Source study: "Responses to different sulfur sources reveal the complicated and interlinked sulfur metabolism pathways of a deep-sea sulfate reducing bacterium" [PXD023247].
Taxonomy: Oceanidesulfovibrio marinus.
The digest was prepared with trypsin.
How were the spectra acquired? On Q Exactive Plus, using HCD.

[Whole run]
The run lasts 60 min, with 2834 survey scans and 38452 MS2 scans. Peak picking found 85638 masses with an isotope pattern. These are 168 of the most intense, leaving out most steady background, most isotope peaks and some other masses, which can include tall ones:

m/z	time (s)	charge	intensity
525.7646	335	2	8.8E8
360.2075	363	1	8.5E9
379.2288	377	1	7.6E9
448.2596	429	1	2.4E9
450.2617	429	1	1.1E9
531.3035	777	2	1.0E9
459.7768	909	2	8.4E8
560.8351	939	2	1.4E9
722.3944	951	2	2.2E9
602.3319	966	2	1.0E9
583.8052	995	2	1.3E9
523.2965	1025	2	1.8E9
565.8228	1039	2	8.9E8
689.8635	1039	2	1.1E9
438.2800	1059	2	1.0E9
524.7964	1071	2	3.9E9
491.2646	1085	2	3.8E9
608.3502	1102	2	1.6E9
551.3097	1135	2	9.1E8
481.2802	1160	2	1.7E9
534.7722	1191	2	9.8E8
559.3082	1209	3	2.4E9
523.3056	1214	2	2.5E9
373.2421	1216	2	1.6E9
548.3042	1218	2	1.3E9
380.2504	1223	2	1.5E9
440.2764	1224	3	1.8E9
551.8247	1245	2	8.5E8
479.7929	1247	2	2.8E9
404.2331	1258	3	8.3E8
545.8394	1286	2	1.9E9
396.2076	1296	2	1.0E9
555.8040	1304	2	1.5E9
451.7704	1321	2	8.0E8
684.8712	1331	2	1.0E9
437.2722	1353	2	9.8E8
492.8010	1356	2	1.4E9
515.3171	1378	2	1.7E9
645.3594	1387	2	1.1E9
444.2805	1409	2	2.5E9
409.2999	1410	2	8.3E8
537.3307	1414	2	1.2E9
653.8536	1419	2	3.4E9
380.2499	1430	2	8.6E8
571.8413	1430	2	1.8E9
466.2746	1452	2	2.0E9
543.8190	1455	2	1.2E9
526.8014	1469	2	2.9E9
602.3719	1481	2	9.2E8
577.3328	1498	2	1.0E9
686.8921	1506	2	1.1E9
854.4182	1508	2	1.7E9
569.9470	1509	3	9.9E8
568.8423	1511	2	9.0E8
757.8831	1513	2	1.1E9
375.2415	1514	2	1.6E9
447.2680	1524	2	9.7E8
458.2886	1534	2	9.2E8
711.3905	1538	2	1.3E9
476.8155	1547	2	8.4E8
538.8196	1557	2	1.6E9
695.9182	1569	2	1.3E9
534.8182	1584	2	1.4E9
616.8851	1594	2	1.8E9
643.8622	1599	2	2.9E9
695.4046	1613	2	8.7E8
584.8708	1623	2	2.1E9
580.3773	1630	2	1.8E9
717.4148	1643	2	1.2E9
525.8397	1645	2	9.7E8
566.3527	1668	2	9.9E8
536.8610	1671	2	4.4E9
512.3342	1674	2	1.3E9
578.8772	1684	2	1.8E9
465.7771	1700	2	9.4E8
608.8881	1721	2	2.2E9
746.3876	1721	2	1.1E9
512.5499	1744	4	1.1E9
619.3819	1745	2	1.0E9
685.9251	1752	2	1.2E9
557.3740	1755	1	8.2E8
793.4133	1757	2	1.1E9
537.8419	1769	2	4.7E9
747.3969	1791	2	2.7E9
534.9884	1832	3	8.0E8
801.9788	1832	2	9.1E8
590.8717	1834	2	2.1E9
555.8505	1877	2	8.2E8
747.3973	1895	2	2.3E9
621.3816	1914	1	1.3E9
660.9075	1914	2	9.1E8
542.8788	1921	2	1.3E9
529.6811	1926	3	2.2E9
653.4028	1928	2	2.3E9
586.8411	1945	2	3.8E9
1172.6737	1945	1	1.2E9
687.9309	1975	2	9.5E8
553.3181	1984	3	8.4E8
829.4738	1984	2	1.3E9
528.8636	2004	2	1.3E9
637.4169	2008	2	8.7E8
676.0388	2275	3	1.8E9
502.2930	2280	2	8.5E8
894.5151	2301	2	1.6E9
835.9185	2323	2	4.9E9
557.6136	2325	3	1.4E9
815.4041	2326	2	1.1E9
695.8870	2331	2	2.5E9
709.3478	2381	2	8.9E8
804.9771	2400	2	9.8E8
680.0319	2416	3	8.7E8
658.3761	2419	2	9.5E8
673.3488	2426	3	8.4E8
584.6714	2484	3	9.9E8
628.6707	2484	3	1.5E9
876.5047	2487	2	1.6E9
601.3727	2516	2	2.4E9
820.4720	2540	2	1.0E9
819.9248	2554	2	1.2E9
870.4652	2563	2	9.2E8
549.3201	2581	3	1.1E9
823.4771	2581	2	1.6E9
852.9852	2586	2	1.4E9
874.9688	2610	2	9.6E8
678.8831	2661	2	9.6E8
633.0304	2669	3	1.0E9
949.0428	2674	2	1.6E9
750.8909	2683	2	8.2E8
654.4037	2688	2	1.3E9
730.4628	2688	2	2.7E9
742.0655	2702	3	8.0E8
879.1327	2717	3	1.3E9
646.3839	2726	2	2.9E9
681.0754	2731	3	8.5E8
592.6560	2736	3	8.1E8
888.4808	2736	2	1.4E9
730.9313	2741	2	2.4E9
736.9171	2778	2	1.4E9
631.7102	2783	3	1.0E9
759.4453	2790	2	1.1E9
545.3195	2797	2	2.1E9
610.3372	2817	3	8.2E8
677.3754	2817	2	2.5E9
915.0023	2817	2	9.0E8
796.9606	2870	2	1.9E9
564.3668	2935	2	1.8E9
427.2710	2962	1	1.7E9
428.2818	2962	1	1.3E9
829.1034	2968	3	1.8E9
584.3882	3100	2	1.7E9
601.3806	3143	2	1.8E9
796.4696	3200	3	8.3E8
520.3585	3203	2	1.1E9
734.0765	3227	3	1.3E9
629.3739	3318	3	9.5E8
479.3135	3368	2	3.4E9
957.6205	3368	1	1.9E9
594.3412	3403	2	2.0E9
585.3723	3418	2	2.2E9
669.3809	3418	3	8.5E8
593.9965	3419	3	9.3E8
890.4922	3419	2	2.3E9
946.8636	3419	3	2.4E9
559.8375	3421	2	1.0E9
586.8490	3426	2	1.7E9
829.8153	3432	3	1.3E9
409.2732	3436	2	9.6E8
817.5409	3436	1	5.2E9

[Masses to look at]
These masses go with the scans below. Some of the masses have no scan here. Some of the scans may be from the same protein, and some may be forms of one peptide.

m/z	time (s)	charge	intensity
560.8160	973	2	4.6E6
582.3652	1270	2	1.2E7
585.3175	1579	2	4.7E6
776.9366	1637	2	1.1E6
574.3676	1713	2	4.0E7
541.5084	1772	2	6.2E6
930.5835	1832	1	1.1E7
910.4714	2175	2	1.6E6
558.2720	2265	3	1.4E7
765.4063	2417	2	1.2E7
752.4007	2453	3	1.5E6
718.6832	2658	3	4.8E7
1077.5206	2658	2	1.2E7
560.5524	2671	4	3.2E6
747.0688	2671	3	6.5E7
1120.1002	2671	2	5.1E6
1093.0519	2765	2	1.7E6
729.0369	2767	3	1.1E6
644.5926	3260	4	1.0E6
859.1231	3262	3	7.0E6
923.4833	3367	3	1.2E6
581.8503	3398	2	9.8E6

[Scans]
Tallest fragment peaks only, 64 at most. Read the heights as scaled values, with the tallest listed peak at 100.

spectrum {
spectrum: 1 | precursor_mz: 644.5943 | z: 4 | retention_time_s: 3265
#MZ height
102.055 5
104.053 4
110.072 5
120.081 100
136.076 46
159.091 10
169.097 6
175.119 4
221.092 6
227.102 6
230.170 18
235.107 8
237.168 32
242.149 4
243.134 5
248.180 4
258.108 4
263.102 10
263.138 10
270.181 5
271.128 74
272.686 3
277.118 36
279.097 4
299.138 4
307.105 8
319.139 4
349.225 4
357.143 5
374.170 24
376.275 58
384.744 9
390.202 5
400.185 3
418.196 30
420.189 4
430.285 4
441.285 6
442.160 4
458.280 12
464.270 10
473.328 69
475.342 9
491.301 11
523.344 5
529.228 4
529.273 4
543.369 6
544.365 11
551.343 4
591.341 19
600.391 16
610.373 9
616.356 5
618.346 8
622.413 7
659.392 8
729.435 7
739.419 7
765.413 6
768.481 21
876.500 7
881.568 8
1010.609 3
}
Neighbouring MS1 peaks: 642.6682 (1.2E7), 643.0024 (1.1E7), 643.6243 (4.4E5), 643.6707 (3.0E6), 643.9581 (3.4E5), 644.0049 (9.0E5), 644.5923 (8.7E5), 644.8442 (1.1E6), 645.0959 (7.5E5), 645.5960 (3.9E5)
Fragment matches: 102.06: imm(E), 120.08: imm(F), 136.08: imm(Y), 169.10: internal-PA, 230.17: whole tag, 235.11: internal-DF-CO, 237.17: y2²⁺, 243.13: internal-IE, 263.10: internal-DF, 272.69: y3²⁺, 279.10: internal-YD, 319.14: internal-NGF, 376.28: y1, 430.29: b2, 442.16: internal-YYD, 473.33: y2, 543.37: b3, 544.37: y3, 600.39: b4, 659.39: y4, 768.48: b6, 881.57: b7, 1010.61: b8
Possible peptides:
- (tmt)-VTIGPAIENGFYYDFDAPK(tmt) 0.99
Source protein: Threonine--tRNA ligase (thrS, A0ABX6NJM7)

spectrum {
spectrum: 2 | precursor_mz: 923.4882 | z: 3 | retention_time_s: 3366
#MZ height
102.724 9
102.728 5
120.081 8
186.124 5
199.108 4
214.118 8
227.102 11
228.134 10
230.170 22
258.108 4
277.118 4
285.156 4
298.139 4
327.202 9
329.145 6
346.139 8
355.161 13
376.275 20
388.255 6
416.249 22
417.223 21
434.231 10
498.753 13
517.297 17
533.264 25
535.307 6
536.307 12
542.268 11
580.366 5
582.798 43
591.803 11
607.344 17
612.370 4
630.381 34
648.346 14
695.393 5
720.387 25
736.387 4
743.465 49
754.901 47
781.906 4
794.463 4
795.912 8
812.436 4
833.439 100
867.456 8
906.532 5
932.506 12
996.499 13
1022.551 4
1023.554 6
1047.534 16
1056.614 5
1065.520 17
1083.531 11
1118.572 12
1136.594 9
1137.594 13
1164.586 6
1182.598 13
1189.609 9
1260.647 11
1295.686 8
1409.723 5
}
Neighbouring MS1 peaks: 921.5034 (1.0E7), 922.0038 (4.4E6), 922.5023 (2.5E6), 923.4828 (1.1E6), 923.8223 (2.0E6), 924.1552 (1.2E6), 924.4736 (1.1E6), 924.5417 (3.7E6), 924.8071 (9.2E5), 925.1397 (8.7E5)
Fragment matches: 120.08: imm(F), 186.12: internal-NV-CO, 199.11: internal-PE-CO, 214.12: internal-NV, 227.10: internal-PE, 228.13: internal-LN, 230.17: whole tag, 258.11: internal-AAD, 277.12: internal-FE, 285.16: internal-NVA, 298.14: internal-PEA, 327.20: internal-VLN, 329.15: internal-AAAD, 376.28: y1, 417.22: y5²⁺, 517.30: b3-H2O, 535.31: b3, 536.31: y2, 607.34: y3, 720.39: b5, 736.39: y4, 833.44: y5, 867.46: b6, 932.51: y6, 996.50: b7, 1047.53: y7, 1065.52: b8-H2O, 1083.53: b8, 1118.57: y8, 1164.59: b9-H2O, 1182.60: b9, 1189.61: y9, 1260.65: y10, 1295.69: b10, 1409.72: b11
Possible peptides:
- (tmt)-SFAGQFESVLNVAAADVPEAC(cam)K(tmt) 0.99
Source protein: Phosphoenolpyruvate synthase (E8L03_16700, A0ABX6NJS7)

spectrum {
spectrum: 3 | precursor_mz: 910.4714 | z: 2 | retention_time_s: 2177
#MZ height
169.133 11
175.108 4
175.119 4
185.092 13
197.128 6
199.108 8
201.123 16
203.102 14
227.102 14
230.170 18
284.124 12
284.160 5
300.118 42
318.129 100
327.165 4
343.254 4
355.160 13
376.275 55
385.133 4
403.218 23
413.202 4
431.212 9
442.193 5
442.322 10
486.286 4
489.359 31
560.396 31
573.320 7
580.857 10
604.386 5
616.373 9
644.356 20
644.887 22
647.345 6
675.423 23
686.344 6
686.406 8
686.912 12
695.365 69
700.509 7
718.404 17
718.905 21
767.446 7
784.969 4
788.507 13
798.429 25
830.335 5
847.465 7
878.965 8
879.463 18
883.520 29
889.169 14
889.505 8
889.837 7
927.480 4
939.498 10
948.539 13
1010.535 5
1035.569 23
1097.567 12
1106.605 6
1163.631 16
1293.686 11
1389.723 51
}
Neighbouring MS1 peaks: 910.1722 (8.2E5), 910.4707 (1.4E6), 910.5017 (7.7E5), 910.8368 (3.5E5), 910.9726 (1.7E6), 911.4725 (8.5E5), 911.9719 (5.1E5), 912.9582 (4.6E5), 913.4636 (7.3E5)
Fragment matches: 175.11: a2, 185.09: b2-H2O, 199.11: internal-PE-CO, 203.10: b2, 227.10: internal-PE, 230.17: whole tag, 284.12: internal-PEG, 300.12: b3-H2O, 318.13: b3, 355.16: internal-PEGA, 376.28: y1, 403.22: a4, 413.20: b4-H2O, 431.21: b4, 442.19: internal-PEGAS, 489.36: y2, 560.40: y3, 675.42: y4, 695.37: y11²⁺, 788.51: y5, 948.54: y6, 1035.57: y7, 1106.61: y8, 1163.63: y9, 1389.72: y11
Possible peptides:
- TTDIPEGASC(cam)LDALK(tmt) 0.99
Source protein: Threonine--tRNA ligase (thrS, A0ABX6NJM7)

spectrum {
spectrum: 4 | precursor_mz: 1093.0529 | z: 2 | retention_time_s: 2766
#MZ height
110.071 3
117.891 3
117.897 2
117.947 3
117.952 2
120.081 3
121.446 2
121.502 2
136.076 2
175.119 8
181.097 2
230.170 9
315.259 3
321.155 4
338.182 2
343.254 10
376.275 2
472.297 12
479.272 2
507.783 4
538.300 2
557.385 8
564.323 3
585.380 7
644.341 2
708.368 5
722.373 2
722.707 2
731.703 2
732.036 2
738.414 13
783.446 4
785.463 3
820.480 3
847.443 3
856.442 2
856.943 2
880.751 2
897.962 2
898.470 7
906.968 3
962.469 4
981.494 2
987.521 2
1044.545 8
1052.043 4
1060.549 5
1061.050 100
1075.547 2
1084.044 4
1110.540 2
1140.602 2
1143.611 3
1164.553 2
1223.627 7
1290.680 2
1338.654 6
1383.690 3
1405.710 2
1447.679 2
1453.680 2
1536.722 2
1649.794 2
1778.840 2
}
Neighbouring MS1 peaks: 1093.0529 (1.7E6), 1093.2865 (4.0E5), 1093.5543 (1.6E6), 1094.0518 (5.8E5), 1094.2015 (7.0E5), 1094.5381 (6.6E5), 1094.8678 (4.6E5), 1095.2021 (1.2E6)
Fragment matches: 136.08: imm(Y), 175.12: y1, 230.17: whole tag, 315.26: a1, 321.16: y2-NH3, 338.18: y2, 343.25: b1, 472.30: b2, 538.30: y4, 557.39: a3, 585.38: b3, 738.41: y6, 783.45: b5-CH4SO, 847.44: b5, 898.47: b6-CH4SO, 962.47: b6, 981.49: y8, 1061.05: precursor-CH4SO²⁺, 1075.55: b7, 1084.04: precursor-H2O²⁺, 1110.54: y9, 1140.60: b8-CH4SO, 1223.63: y10, 1338.65: y11, 1383.69: b10-CH4SO, 1447.68: b10, 1453.68: y12, 1536.72: y13-CH4SO, 1649.79: y14-CH4SO, 1778.84: y15-CH4SO
Possible peptides:
- (tmt)-LEIM(ox)DDLEQDTVSIYR 0.99
Source protein: Threonine--tRNA ligase (thrS, A0ABX6NJM7)

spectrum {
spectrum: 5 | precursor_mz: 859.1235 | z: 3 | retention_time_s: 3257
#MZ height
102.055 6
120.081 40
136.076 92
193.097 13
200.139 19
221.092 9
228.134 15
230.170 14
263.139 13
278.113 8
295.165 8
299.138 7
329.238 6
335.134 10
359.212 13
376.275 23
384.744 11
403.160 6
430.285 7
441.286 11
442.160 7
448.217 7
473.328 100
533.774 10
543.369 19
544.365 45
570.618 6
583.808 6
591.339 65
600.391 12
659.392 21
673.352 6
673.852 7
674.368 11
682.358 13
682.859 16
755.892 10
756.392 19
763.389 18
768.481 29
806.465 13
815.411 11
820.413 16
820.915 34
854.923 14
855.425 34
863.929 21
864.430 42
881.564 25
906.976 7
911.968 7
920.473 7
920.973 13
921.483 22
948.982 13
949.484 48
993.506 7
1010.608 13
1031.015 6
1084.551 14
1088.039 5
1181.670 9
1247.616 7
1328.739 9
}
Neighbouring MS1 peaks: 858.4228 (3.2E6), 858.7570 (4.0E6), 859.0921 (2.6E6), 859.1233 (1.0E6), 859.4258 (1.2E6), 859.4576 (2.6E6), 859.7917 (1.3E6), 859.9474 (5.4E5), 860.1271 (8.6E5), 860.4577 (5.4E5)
Same neutral mass as scan 1, at another charge and at about the same time. Shared peaks include that scan's b4, b6, b7, b8, y1, y2, y3 and y4.
Fragment matches: 102.06: imm(E), 120.08: imm(F), 136.08: imm(Y), 230.17: whole tag, 329.24: b1, 376.28: y1, 430.29: b2, 442.16: internal-YYD, 473.33: y2, 533.77: y7-H2O²⁺, 543.37: b3, 544.37: y3, 600.39: b4, 659.39: y4, 768.48: b6, 806.47: y5, 881.56: b7, 921.48: y6, 1010.61: b8, 1084.55: y7, 1181.67: b10, 1247.62: y8, 1328.74: b11
Possible peptides:
- (tmt)-VTIGPAIENGFYYDFDAPK(tmt) 0.99
Source protein: Threonine--tRNA ligase (thrS, A0ABX6NJM7)

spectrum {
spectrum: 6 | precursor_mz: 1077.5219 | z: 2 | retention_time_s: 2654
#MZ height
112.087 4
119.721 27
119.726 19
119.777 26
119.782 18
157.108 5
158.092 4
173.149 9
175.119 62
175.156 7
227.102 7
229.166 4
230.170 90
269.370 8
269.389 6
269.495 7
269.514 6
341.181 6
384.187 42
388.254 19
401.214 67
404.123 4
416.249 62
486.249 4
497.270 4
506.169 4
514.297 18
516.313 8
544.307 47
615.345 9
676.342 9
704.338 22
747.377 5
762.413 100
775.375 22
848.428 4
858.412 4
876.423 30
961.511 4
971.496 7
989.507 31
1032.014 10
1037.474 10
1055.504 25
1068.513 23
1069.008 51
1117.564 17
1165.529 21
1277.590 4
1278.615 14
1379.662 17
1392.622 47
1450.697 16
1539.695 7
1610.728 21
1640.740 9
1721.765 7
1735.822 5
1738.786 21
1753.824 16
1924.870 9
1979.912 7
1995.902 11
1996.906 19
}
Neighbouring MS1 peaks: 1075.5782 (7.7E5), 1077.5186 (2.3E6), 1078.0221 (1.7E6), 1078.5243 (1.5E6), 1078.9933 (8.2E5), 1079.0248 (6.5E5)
Fragment matches: 112.09: imm(R-NH3), 157.11: y1-H2O, 158.09: y1-NH3, 175.12: y1, 227.10: internal-PE, 230.17: whole tag, 384.19: y3-NH3, 388.25: a1, 401.21: y3, 404.12: internal-QC(cam)D, 416.25: b1, 497.27: y4-NH3, 514.30: y4, 516.31: a2, 544.31: b2, 615.35: y5, 676.34: a3, 704.34: b3, 747.38: a4, 762.41: y6, 775.38: b4, 848.43: a5, 858.41: b5-H2O, 876.42: b5, 961.51: a6, 971.50: b6-H2O, 989.51: b6, 1037.47: y8, 1068.51: precursor-H2O²⁺, 1069.01: precursor-NH3²⁺, 1117.56: b7, 1165.53: y9, 1277.59: b8, 1278.62: y10, 1379.66: y11, 1392.62: b9, 1450.70: y12, 1539.70: b10, 1610.73: y13, 1640.74: b11, 1721.77: y14-NH3, 1735.82: b12-H2O, 1738.79: y14, 1753.82: b12, 1979.91: b14
Possible peptides:
- (tmt)-WQC(cam)ATIQC(cam)DFTLPER 0.99
Source protein: Threonine--tRNA ligase (thrS, A0ABX6NJM7)

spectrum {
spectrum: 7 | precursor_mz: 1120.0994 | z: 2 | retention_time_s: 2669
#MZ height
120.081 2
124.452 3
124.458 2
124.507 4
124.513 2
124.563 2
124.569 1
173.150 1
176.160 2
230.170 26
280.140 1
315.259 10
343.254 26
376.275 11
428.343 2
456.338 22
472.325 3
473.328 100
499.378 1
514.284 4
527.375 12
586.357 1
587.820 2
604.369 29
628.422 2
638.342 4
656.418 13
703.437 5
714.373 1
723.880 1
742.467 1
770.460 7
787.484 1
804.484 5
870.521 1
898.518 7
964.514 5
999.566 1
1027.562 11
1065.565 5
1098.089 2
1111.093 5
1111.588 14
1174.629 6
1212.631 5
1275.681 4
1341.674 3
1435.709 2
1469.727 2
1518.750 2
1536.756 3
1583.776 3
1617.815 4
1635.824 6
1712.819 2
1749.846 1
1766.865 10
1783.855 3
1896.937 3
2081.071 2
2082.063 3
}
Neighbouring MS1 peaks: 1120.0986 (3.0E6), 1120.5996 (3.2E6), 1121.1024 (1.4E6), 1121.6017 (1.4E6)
Fragment matches: 120.08: imm(F), 230.17: whole tag, 315.26: a1, 343.25: b1, 376.28: y1, 428.34: a2, 456.34: b2, 473.33: y2, 499.38: a3, 527.38: b3, 586.36: y3-H2O, 604.37: y3, 628.42: a4, 656.42: b4, 703.44: y4, 742.47: a5, 770.46: b5, 804.48: y5, 870.52: a6, 898.52: b6, 964.51: y6, 999.57: a7, 1027.56: b7, 1065.57: y7, 1111.09: precursor-H2O²⁺, 1111.59: precursor-NH3²⁺, 1174.63: b8, 1212.63: y8, 1275.68: b9, 1341.67: y9, 1435.71: b10, 1469.73: y10, 1518.75: b11-H2O, 1536.76: b11, 1583.78: y11, 1617.82: b12-H2O, 1635.82: b12, 1712.82: y12, 1749.85: b13-NH3, 1766.87: b13, 1783.86: y13, 1896.94: y14
Possible peptides:
- (tmt)-IIAENQEFTC(cam)TVMPK(tmt) 0.99
Source protein: Threonine--tRNA ligase (thrS, A0ABX6NJM7)

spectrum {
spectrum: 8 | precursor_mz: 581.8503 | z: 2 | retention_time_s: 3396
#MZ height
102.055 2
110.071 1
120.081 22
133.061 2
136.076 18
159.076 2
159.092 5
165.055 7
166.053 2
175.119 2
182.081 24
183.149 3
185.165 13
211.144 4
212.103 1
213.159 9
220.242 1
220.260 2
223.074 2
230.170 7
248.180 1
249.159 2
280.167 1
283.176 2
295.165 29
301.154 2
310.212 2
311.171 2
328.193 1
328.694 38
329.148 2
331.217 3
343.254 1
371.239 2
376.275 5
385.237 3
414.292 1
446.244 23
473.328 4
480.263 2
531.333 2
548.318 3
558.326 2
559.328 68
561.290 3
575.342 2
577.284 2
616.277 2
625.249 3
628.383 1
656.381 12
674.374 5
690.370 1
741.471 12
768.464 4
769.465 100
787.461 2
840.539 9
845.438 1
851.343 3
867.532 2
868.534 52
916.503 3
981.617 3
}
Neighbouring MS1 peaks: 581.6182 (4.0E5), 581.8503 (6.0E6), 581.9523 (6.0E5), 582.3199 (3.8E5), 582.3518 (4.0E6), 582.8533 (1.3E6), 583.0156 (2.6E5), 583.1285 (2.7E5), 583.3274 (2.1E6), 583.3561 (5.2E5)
Fragment matches: 136.08: imm(Y), 182.08: y1, 183.15: internal-LP-CO, 185.17: internal-IV-CO, 211.14: internal-LP, 213.16: internal-IV, 230.17: whole tag, 295.17: y2, 310.21: internal-PIV, 331.22: b1, 446.24: b2, 531.33: a3, 559.33: b3, 628.38: a4, 656.38: b4, 741.47: a5, 769.47: b5, 840.54: a6, 868.53: b6, 981.62: b7
Possible peptides:
- (tmt)-TDLPIVLY 0.99
Source protein: Phosphoenolpyruvate synthase (E8L03_16700, A0ABX6NJS7)

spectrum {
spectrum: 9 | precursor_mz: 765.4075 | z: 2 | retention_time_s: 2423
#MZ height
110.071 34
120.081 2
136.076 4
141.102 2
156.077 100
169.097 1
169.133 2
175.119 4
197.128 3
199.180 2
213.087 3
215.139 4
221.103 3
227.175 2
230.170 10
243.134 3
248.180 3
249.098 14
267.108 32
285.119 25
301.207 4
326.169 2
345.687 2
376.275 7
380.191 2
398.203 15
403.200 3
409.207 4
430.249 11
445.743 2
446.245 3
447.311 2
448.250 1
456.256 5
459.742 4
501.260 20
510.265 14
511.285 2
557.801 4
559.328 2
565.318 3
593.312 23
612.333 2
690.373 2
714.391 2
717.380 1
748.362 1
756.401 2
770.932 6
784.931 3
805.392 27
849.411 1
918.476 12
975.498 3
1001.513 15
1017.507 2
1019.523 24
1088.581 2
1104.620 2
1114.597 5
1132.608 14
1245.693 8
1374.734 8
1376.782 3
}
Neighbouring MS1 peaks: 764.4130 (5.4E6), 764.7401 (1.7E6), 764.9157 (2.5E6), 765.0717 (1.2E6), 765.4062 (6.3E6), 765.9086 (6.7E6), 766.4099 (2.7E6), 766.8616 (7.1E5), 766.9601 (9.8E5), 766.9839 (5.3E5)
Fragment matches: 110.07: imm(H), 136.08: imm(Y), 156.08: y1, 197.13: internal-IT-H2O, 199.18: internal-II-CO, 213.09: internal-PD, 215.14: internal-IT, 227.18: internal-II, 230.17: whole tag, 243.13: internal-IE, 267.11: y2-H2O, 285.12: y2, 301.21: b1, 326.17: internal-PDI, 380.19: y3-H2O, 398.20: y3, 430.25: b2, 511.29: y4, 565.32: a3, 593.31: b3, 612.33: y5, 756.40: precursor-H2O²⁺, 805.39: b5, 918.48: b6, 1001.51: b7-H2O, 1019.52: b7, 1104.62: a8, 1114.60: b8-H2O, 1132.61: b8, 1245.69: b9, 1374.73: b10
Possible peptides:
- (tmt)-AEYPDITIIEH 0.99
Source protein: Indolepyruvate ferredoxin oxidoreductase (DQK91_13380, A0A6P1ZF46)

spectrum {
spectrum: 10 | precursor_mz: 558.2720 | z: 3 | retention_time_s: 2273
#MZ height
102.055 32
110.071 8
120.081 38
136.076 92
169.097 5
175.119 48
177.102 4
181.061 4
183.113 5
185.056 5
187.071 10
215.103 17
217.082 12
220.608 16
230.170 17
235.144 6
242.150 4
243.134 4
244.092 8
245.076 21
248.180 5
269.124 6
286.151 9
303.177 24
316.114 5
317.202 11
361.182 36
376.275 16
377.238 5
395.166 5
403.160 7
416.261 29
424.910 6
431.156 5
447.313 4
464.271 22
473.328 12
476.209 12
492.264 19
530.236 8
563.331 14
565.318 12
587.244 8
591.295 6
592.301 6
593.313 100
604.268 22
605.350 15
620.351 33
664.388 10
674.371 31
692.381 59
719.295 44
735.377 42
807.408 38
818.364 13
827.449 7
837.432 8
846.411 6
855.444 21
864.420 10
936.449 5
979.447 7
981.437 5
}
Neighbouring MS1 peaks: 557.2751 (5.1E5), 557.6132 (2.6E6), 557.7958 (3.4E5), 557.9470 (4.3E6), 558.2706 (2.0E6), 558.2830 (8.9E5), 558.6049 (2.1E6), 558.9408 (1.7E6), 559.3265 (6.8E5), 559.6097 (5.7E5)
Fragment matches: 102.06: imm(E), 120.08: imm(F), 136.08: imm(Y), 175.12: y1, 187.07: internal-GE, 215.10: internal-VD, 230.17: whole tag, 244.09: internal-DQ, 286.15: y2-H2O, 361.18: y3, 377.24: b1, 464.27: a2, 476.21: y4, 492.26: b2, 587.24: y5-NH3, 604.27: y5, 605.35: b3, 664.39: a4, 674.37: b4-H2O, 692.38: b4, 719.30: y6, 818.36: y7, 827.45: a5, 837.43: b5-H2O, 855.44: b5
Possible peptides:
- (tmt)-FDLSYVDQDGER 0.99
Source protein: Threonine--tRNA ligase (thrS, A0ABX6NJM7)
Probably mixed in: (tmt)-SFEVDEDGFLQR, charge 3, m/z 557.61; its peaks: 303.18: y2, 416.26: y3, 563.33: y4, 593.31: b3, 620.35: y5, 735.38: y6, 807.41: b5, 864.42: y7, 936.45: b6, 979.45: y8

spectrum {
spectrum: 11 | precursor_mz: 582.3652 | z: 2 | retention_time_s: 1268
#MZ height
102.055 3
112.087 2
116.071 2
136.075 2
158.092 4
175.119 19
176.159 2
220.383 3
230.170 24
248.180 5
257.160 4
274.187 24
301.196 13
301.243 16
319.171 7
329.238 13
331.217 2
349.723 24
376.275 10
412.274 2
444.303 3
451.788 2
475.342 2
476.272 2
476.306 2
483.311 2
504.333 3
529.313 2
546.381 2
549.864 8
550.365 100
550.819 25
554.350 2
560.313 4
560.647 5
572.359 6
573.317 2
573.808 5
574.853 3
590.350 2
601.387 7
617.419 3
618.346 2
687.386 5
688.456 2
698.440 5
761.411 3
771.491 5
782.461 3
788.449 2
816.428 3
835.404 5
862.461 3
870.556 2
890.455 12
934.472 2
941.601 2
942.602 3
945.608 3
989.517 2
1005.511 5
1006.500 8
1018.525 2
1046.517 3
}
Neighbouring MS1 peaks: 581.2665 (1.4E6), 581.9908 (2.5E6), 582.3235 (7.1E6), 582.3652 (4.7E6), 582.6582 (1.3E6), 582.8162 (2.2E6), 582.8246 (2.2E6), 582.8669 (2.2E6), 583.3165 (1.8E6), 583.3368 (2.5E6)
Fragment matches: 230.17: whole tag, 301.24: a1, 329.24: b1, 376.28: y1, 412.27: b2-CH4SO, 475.34: y2, 476.27: b2, 483.31: b3-CH4SO, 546.38: y3, 550.37: precursor-CH4SO²⁺, 554.35: b4-CH4SO, 590.35: a4, 617.42: y4, 618.35: b4, 688.46: y5, 771.49: y6-CH4SO, 788.45: b6
Possible peptides:
- (tmt)-VM(ox)AAAVK(tmt) 0.90
Source protein: Threonine--tRNA ligase (thrS, A0ABX6NJM7)

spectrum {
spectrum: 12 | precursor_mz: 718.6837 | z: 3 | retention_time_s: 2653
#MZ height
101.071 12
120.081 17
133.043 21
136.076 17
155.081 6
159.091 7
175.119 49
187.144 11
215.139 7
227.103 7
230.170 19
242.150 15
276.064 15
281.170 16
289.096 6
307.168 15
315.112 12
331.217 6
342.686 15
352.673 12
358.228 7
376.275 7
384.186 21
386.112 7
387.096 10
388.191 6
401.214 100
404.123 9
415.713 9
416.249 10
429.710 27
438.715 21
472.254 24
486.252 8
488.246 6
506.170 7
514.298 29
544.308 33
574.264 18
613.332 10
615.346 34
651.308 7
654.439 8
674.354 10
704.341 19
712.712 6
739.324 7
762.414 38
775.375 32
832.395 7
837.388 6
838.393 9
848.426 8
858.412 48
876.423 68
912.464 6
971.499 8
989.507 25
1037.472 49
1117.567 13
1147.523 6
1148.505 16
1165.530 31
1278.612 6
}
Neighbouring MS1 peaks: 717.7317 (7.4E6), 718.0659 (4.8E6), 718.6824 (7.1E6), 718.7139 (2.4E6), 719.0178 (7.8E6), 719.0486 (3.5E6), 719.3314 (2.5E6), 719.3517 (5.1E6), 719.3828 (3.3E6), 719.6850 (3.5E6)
Same neutral mass as scan 6, in a different charge state and at about the same time. Recurring here: scan 6's y1, y3, y4, y5, y6, y8, y9 and y10.
Fragment matches: 101.07: imm(Q), 120.08: imm(F), 133.04: imm(C(cam)), 159.09: imm(W), 175.12: y1, 187.14: internal-TI-CO, 215.14: internal-TI, 227.10: internal-PE, 230.17: whole tag, 242.15: internal-IQ, 276.06: internal-C(cam)D, 289.10: internal-QC(cam), 384.19: y3-NH3, 401.21: y3, 404.12: internal-QC(cam)D, 416.25: b1, 514.30: y4, 544.31: b2, 574.26: y9-H2O²⁺, 615.35: y5, 704.34: b3, 762.41: y6, 775.38: b4, 848.43: a5, 858.41: b5-H2O, 876.42: b5, 971.50: b6-H2O, 989.51: b6, 1037.47: y8, 1117.57: b7, 1147.52: y9-H2O, 1148.51: y9-NH3, 1165.53: y9, 1278.61: y10
Possible peptides:
- (tmt)-WQC(cam)ATIQC(cam)DFTLPER 0.99
Source protein: Threonine--tRNA ligase (thrS, A0ABX6NJM7)
Probably mixed in: (tmt)-YADC(cam)VYNGFWYSPER, charge 3, m/z 719.33; its peaks: 488.25: y4, 651.31: y5, 739.32: b4, 837.39: y6, 838.39: b5

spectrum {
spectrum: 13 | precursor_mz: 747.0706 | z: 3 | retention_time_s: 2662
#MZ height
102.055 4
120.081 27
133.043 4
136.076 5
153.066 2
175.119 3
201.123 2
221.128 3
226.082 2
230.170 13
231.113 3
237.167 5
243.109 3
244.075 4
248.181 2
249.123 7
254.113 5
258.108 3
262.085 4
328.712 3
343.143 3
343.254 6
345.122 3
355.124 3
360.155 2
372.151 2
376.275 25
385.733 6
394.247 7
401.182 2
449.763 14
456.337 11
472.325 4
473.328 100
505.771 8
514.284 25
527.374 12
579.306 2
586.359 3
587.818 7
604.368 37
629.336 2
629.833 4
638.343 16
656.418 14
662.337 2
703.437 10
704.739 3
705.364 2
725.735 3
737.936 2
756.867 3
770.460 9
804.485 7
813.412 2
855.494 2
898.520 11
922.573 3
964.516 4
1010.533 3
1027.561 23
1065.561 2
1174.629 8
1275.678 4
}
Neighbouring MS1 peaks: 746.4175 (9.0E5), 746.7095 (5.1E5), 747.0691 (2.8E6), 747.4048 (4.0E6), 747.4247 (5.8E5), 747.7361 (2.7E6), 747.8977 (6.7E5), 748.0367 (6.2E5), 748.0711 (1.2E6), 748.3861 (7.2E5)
The same neutral mass as scan 7, in a different charge state and at about the same time. Recurring here: that scan's b9, y1, y2, y3, y4, y5, y6 and y7.
Fragment matches: 102.06: imm(E), 120.08: imm(F), 133.04: imm(C(cam)), 201.12: internal-TV, 221.13: internal-FT-CO, 230.17: whole tag, 231.11: internal-FT-H2O, 237.17: y2²⁺, 243.11: internal-NQ, 244.08: internal-TC(cam)-H2O, 249.12: internal-FT, 258.11: internal-QE, 262.09: internal-TC(cam), 343.25: b1, 372.15: internal-ENQ, 376.28: y1, 456.34: b2, 473.33: y2, 527.37: b3, 586.36: y3-H2O, 604.37: y3, 656.42: b4, 662.34: y9-H2O²⁺, 703.44: y4, 770.46: b5, 804.49: y5, 898.52: b6, 964.52: y6, 1010.53: b7-NH3, 1027.56: b7, 1065.56: y7, 1174.63: b8, 1275.68: b9
Possible peptides:
- (tmt)-IIAENQEFTC(cam)TVMPK(tmt) 0.99
Source protein: Threonine--tRNA ligase (thrS, A0ABX6NJM7)

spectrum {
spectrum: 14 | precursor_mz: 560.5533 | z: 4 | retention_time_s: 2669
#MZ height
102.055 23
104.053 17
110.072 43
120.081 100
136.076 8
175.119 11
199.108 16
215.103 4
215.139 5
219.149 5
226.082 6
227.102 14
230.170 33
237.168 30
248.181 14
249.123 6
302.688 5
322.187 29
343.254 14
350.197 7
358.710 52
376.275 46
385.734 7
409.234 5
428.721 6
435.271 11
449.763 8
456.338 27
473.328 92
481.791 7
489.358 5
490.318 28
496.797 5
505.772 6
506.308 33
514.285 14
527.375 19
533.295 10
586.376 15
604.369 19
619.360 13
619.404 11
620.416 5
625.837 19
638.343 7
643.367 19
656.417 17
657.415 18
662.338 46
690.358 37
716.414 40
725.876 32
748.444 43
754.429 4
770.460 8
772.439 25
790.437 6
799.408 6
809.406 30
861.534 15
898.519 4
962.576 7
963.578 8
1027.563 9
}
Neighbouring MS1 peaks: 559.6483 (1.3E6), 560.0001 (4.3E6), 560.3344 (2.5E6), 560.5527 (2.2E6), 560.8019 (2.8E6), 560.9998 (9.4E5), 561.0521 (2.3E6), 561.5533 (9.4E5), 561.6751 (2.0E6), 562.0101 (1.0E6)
Same neutral mass as scan 7, in a different charge state and at about the same time. Recurring here: that scan's b3, b4, b5, b6, b7, y1, y2 and y3.
Fragment matches: 102.06: imm(E), 104.05: imm(M), 120.08: imm(F), 230.17: whole tag, 237.17: y2²⁺, 302.69: y3²⁺, 343.25: b1, 376.28: y1, 456.34: b2, 473.33: y2, 527.38: b3, 604.37: y3, 656.42: b4, 662.34: y9-H2O²⁺, 770.46: b5, 898.52: b6, 1027.56: b7
Possible peptides:
- (tmt)-IIAENQEFTC(cam)TVMPK(tmt) 0.99
Source protein: Threonine--tRNA ligase (thrS, A0ABX6NJM7)
Probably mixed in: (tmt)-LLYEITPENK(tmt), charge 3, m/z 560.00; its peaks: 490.32: y2, 619.36: y3, 619.40: b3, 716.41: y4, 748.44: b4, 962.58: b6

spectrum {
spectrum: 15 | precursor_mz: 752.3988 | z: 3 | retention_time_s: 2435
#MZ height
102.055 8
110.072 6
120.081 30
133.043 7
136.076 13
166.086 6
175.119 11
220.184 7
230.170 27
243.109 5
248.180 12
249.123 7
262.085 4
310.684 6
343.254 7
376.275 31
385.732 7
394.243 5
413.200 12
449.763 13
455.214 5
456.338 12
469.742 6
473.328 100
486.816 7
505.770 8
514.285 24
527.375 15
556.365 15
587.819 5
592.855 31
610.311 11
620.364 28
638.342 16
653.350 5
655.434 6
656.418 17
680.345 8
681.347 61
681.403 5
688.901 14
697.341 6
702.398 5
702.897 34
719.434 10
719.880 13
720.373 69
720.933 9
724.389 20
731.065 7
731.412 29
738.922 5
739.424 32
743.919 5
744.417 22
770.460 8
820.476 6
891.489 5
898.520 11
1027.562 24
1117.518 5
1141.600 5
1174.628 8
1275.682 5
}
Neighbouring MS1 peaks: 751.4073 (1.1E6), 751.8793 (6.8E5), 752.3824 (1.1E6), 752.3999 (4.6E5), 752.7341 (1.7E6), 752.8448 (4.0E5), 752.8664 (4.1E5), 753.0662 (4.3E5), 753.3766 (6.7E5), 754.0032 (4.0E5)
Compared with scan 13, the neutral mass is about 15.98 Da heavier. The peaks in common include that scan's b4, b5, b6, b7, b8, b9, y1 and y2. Shifted by that mass: that scan's y3 to 620.36, y4 to 719.43, y5 to 820.48.
Fragment matches: 102.06: imm(E), 120.08: imm(F), 133.04: imm(C(cam)), 230.17: whole tag, 310.68: y3²⁺, 343.25: b1, 376.28: y1, 456.34: b2, 473.33: y2, 527.38: b3, 556.37: y3-CH4SO, 620.36: y3, 655.43: y4-CH4SO, 656.42: b4, 719.43: y4, 731.07: precursor-CH4SO³⁺, 770.46: b5, 820.48: y5, 898.52: b6, 1027.56: b7, 1174.63: b8, 1275.68: b9
Possible peptides:
- (tmt)-IIAENQEFTC(cam)TVM(ox)PK(tmt) 0.99
Source protein: Threonine--tRNA ligase (thrS, A0ABX6NJM7)

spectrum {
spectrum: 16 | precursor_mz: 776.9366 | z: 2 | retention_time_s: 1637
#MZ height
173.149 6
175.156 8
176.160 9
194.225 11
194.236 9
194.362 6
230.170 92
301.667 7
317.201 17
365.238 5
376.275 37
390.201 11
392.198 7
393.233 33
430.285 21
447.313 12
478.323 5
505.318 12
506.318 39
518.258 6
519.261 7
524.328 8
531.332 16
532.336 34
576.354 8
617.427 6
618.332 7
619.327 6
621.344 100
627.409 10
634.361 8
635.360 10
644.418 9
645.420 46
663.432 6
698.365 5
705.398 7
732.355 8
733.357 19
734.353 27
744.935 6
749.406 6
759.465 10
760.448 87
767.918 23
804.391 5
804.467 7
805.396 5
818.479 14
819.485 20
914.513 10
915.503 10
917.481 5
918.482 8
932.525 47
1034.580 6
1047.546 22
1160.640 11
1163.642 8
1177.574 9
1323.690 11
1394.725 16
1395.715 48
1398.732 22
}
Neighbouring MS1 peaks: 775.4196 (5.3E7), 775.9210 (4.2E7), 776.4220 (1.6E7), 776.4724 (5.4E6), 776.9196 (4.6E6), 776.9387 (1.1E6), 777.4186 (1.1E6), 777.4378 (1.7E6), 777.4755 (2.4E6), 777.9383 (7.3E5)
Fragment matches: 230.17: whole tag, 365.24: a1, 376.28: y1, 393.23: b1, 430.29: y2-NH3, 447.31: y2, 478.32: a2, 506.32: b2, 576.35: y3, 621.34: b3, 705.40: y4, 749.41: b4, 804.47: y5, 914.51: y6-H2O, 915.50: y6-NH3, 932.53: y6, 1047.55: y7, 1160.64: y8
Possible peptides:
- (tmt)-YLN(deam)QVEEAK(tmt) 0.99
Source protein: Threonine--tRNA ligase (thrS, A0ABX6NJM7)

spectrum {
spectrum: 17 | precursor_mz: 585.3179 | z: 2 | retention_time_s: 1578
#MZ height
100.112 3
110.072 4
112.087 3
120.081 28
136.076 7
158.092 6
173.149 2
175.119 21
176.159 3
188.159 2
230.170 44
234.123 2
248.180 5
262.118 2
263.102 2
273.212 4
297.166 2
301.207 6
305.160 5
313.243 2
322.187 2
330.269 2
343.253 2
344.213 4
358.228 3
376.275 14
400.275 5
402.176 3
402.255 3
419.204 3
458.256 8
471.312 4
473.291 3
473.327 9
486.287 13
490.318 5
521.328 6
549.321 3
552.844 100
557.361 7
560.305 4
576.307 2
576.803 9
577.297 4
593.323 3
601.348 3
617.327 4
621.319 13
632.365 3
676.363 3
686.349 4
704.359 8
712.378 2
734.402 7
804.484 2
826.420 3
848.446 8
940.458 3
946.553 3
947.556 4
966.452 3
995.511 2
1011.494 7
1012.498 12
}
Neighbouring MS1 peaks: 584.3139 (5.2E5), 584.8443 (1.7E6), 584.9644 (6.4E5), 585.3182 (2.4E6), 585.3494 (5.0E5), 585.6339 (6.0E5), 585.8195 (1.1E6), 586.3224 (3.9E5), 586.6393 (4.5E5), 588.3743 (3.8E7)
Fragment matches: 112.09: imm(R-NH3), 120.08: imm(F), 136.08: imm(Y), 158.09: y1-NH3, 175.12: y1, 230.17: whole tag, 305.16: y2-NH3, 322.19: y2, 344.21: b1, 419.20: y3-NH3, 458.26: b2, 576.31: precursor-H2O²⁺, 576.80: precursor-NH3²⁺, 593.32: a3, 621.32: b3, 712.38: y5, 734.40: b4, 826.42: y6, 848.45: b5, 995.51: b6
Possible peptides:
- (tmt)-NNYINFR 0.99
Source protein: Phosphoenolpyruvate synthase (E8L03_16700, A0ABX6NJS7)

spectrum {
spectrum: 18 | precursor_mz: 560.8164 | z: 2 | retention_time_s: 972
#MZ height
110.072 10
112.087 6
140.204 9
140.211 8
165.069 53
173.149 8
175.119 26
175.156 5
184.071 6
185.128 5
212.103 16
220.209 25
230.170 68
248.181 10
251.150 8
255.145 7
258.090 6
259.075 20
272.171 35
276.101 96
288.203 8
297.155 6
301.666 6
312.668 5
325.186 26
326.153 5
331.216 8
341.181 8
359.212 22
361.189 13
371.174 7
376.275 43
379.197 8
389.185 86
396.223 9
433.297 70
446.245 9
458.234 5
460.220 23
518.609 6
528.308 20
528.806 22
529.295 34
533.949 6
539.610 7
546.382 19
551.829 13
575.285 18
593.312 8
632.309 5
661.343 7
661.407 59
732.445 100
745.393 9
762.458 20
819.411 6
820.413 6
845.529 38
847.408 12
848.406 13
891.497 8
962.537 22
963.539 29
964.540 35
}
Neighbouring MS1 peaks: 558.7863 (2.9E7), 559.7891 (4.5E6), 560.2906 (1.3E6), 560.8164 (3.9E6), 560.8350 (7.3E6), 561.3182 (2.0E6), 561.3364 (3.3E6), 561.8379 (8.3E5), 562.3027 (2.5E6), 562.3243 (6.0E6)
Fragment matches: 185.13: internal-IA, 212.10: b2-CH4SO, 230.17: whole tag, 258.09: b2-H2O, 259.08: b2-NH3, 276.10: b2, 325.19: b3-CH4SO, 361.19: a3, 371.17: b3-H2O, 376.28: y1, 389.19: b3, 396.22: b4-CH4SO, 433.30: y2, 460.22: b4, 661.41: y4, 732.45: y5, 845.53: y6
Possible peptides:
- M(ox)QIAVEGK(tmt) 0.99
Source protein: Threonine--tRNA ligase (thrS, A0ABX6NJM7)

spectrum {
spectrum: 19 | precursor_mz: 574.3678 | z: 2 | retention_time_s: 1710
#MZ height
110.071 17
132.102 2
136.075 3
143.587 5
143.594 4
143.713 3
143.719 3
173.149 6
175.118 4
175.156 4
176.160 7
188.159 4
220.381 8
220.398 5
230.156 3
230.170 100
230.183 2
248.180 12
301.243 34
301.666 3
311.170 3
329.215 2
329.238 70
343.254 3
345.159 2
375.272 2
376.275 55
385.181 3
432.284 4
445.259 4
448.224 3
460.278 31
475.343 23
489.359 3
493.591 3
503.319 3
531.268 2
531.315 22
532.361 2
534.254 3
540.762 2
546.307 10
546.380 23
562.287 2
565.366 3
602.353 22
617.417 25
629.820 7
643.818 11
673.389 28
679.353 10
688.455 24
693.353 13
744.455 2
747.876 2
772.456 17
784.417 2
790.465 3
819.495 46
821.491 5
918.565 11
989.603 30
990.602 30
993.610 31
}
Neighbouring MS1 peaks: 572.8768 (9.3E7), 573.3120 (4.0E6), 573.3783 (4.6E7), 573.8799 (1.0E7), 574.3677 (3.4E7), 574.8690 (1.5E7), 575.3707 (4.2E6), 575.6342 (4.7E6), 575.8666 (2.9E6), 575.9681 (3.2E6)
Against scan 11, this peptide measures about 15.99 Da lighter. Recurring here: that scan's b1, y1, y2, y3, y4 and y5. Moved by the same mass: scan 11's b2 to 460.28, b4 to 602.35, b6 to 772.46.
Fragment matches: 230.17: whole tag, 301.24: a1, 329.24: b1, 345.16: internal-MAAA, 376.28: y1, 432.28: a2, 460.28: b2, 475.34: y2, 503.32: a3, 531.32: b3, 546.38: y3, 565.37: precursor-H2O²⁺, 602.35: b4, 617.42: y4, 673.39: b5, 688.46: y5, 772.46: b6, 819.50: y6
Possible peptides:
- (tmt)-VMAAAVK(tmt) 0.99
Source protein: Threonine--tRNA ligase (thrS, A0ABX6NJM7)

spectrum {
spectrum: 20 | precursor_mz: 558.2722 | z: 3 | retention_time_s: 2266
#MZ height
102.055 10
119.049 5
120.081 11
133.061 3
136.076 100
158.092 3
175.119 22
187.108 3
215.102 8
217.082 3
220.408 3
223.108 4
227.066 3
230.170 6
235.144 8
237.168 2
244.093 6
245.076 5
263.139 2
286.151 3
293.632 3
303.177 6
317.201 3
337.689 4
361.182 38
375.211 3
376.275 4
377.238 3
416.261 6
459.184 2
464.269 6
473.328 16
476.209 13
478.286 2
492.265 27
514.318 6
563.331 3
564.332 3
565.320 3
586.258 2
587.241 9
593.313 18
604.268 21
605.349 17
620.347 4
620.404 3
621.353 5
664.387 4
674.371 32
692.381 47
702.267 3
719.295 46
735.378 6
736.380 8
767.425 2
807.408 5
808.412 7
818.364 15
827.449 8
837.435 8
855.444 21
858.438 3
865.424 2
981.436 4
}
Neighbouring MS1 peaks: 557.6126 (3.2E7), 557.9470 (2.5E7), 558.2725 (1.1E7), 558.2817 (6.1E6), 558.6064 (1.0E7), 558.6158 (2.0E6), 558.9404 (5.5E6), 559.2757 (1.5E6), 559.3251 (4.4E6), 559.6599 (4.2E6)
The same precursor as scan 10 and at about the same time. The peaks in common include scan 10's b4, b5, y1, y3, y4, y5, y6 and y7.
Fragment matches: 102.06: imm(E), 120.08: imm(F), 136.08: imm(Y), 158.09: y1-NH3, 175.12: y1, 187.11: internal-VD-CO, 215.10: internal-VD, 230.17: whole tag, 235.14: internal-YV-CO, 244.09: internal-DQ, 263.14: internal-YV, 286.15: y2-H2O, 293.63: y5-H2O²⁺, 361.18: y3, 377.24: b1, 459.18: y4-NH3, 464.27: a2, 476.21: y4, 492.27: b2, 586.26: y5-H2O, 587.24: y5-NH3, 604.27: y5, 605.35: b3, 664.39: a4, 674.37: b4-H2O, 692.38: b4, 702.27: y6-NH3, 719.30: y6, 818.36: y7, 827.45: a5, 837.44: b5-H2O, 855.44: b5, 981.44: y8
Possible peptides:
- (tmt)-FDLSYVDQDGER 0.99
Source protein: Threonine--tRNA ligase (thrS, A0ABX6NJM7)
Probably mixed in: (tmt)-SFEVDEDGFLQR, charge 3, m/z 557.61; its peaks: 303.18: y2, 416.26: y3, 563.33: y4, 593.31: b3, 620.35: y5, 735.38: y6, 807.41: b5

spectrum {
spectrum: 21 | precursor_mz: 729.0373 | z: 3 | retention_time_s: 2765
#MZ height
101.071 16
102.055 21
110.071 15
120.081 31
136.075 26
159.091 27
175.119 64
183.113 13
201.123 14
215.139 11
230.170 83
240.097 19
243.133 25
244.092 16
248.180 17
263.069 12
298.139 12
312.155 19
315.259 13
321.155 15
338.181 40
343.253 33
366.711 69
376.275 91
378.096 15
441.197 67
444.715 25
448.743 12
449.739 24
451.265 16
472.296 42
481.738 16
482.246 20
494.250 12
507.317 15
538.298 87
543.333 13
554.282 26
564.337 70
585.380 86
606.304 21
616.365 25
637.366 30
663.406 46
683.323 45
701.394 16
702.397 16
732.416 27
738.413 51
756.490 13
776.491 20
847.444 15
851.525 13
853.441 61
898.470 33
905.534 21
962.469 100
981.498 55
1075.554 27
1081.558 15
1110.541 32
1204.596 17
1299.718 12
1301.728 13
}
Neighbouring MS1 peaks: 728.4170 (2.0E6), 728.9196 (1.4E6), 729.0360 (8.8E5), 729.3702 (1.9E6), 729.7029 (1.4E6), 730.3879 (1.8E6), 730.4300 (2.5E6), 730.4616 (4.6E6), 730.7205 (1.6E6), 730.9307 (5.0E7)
The same neutral mass as scan 4, at another charge and at about the same time. The peaks in common include scan 4's b6, b7, y1, y2, y4, y6, y8 and y9.
Fragment matches: 101.07: imm(Q), 102.06: imm(E), 136.08: imm(Y), 175.12: y1, 183.11: internal-TV-H2O, 201.12: internal-TV, 215.14: internal-EI-CO, 230.17: whole tag, 243.13: internal-EI, 244.09: internal-QD, 263.07: internal-M(ox)D, 315.26: a1, 321.16: y2-NH3, 338.18: y2, 343.25: b1, 378.10: internal-M(ox)DD, 451.27: y3, 472.30: b2, 482.25: y8-H2O²⁺, 538.30: y4, 585.38: b3, 637.37: y5, 732.42: b4, 738.41: y6, 847.44: b5, 853.44: y7, 898.47: b6-CH4SO, 962.47: b6, 981.50: y8, 1075.55: b7, 1110.54: y9, 1204.60: b8
Possible peptides:
- (tmt)-LEIM(ox)DDLEQDTVSIYR 0.99
Source protein: Threonine--tRNA ligase (thrS, A0ABX6NJM7)

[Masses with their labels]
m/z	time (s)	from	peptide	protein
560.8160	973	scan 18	M(ox)QIAVEGK(tmt)	thrS
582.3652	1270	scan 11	(tmt)-VM(ox)AAAVK(tmt)	thrS
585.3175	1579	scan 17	(tmt)-NNYINFR	Phosphoenolpyruvate synthase (A0ABX6NJS7)
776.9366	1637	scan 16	(tmt)-YLN(deam)QVEEAK(tmt)	thrS
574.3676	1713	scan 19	(tmt)-VMAAAVK(tmt)	thrS
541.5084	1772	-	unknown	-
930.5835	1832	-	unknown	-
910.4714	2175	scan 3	TTDIPEGASC(cam)LDALK(tmt)	thrS
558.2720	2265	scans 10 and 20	(tmt)-FDLSYVDQDGER	thrS
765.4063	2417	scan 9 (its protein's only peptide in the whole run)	(tmt)-AEYPDITIIEH	Indolepyruvate ferredoxin oxidoreductase (A0A6P1ZF46) (rests on one peptide)
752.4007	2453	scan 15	(tmt)-IIAENQEFTC(cam)TVM(ox)PK(tmt)	thrS
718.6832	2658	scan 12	(tmt)-WQC(cam)ATIQC(cam)DFTLPER	thrS
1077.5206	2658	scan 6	(tmt)-WQC(cam)ATIQC(cam)DFTLPER	thrS
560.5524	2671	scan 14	(tmt)-IIAENQEFTC(cam)TVMPK(tmt)	thrS
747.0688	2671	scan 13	(tmt)-IIAENQEFTC(cam)TVMPK(tmt)	thrS
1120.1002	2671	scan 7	(tmt)-IIAENQEFTC(cam)TVMPK(tmt)	thrS
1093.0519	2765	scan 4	(tmt)-LEIM(ox)DDLEQDTVSIYR	thrS
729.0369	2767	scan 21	(tmt)-LEIM(ox)DDLEQDTVSIYR	thrS
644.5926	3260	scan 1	(tmt)-VTIGPAIENGFYYDFDAPK(tmt)	thrS
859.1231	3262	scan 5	(tmt)-VTIGPAIENGFYYDFDAPK(tmt)	thrS
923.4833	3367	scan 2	(tmt)-SFAGQFESVLNVAAADVPEAC(cam)K(tmt)	Phosphoenolpyruvate synthase (A0ABX6NJS7)
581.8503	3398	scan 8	(tmt)-TDLPIVLY	Phosphoenolpyruvate synthase (A0ABX6NJS7)

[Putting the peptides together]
- Scans 1, 3, 4, 5, 6, 7, 10, 11, 12, 13, 14, 15, 16, 18, 19, 20 and 21: 9 peptides of Threonine--tRNA ligase (thrS, A0ABX6NJM7). These scans cover residues 1-23, 78-84, 92-110, 127-141, 157-172, 230-238 and 476-502 of its 651 residues.
- Scans 2, 8 and 17: 3 peptides of Phosphoenolpyruvate synthase (E8L03_16700, A0ABX6NJS7). These scans cover residues 247-268, 639-646 and 749-755 of its 843 residues.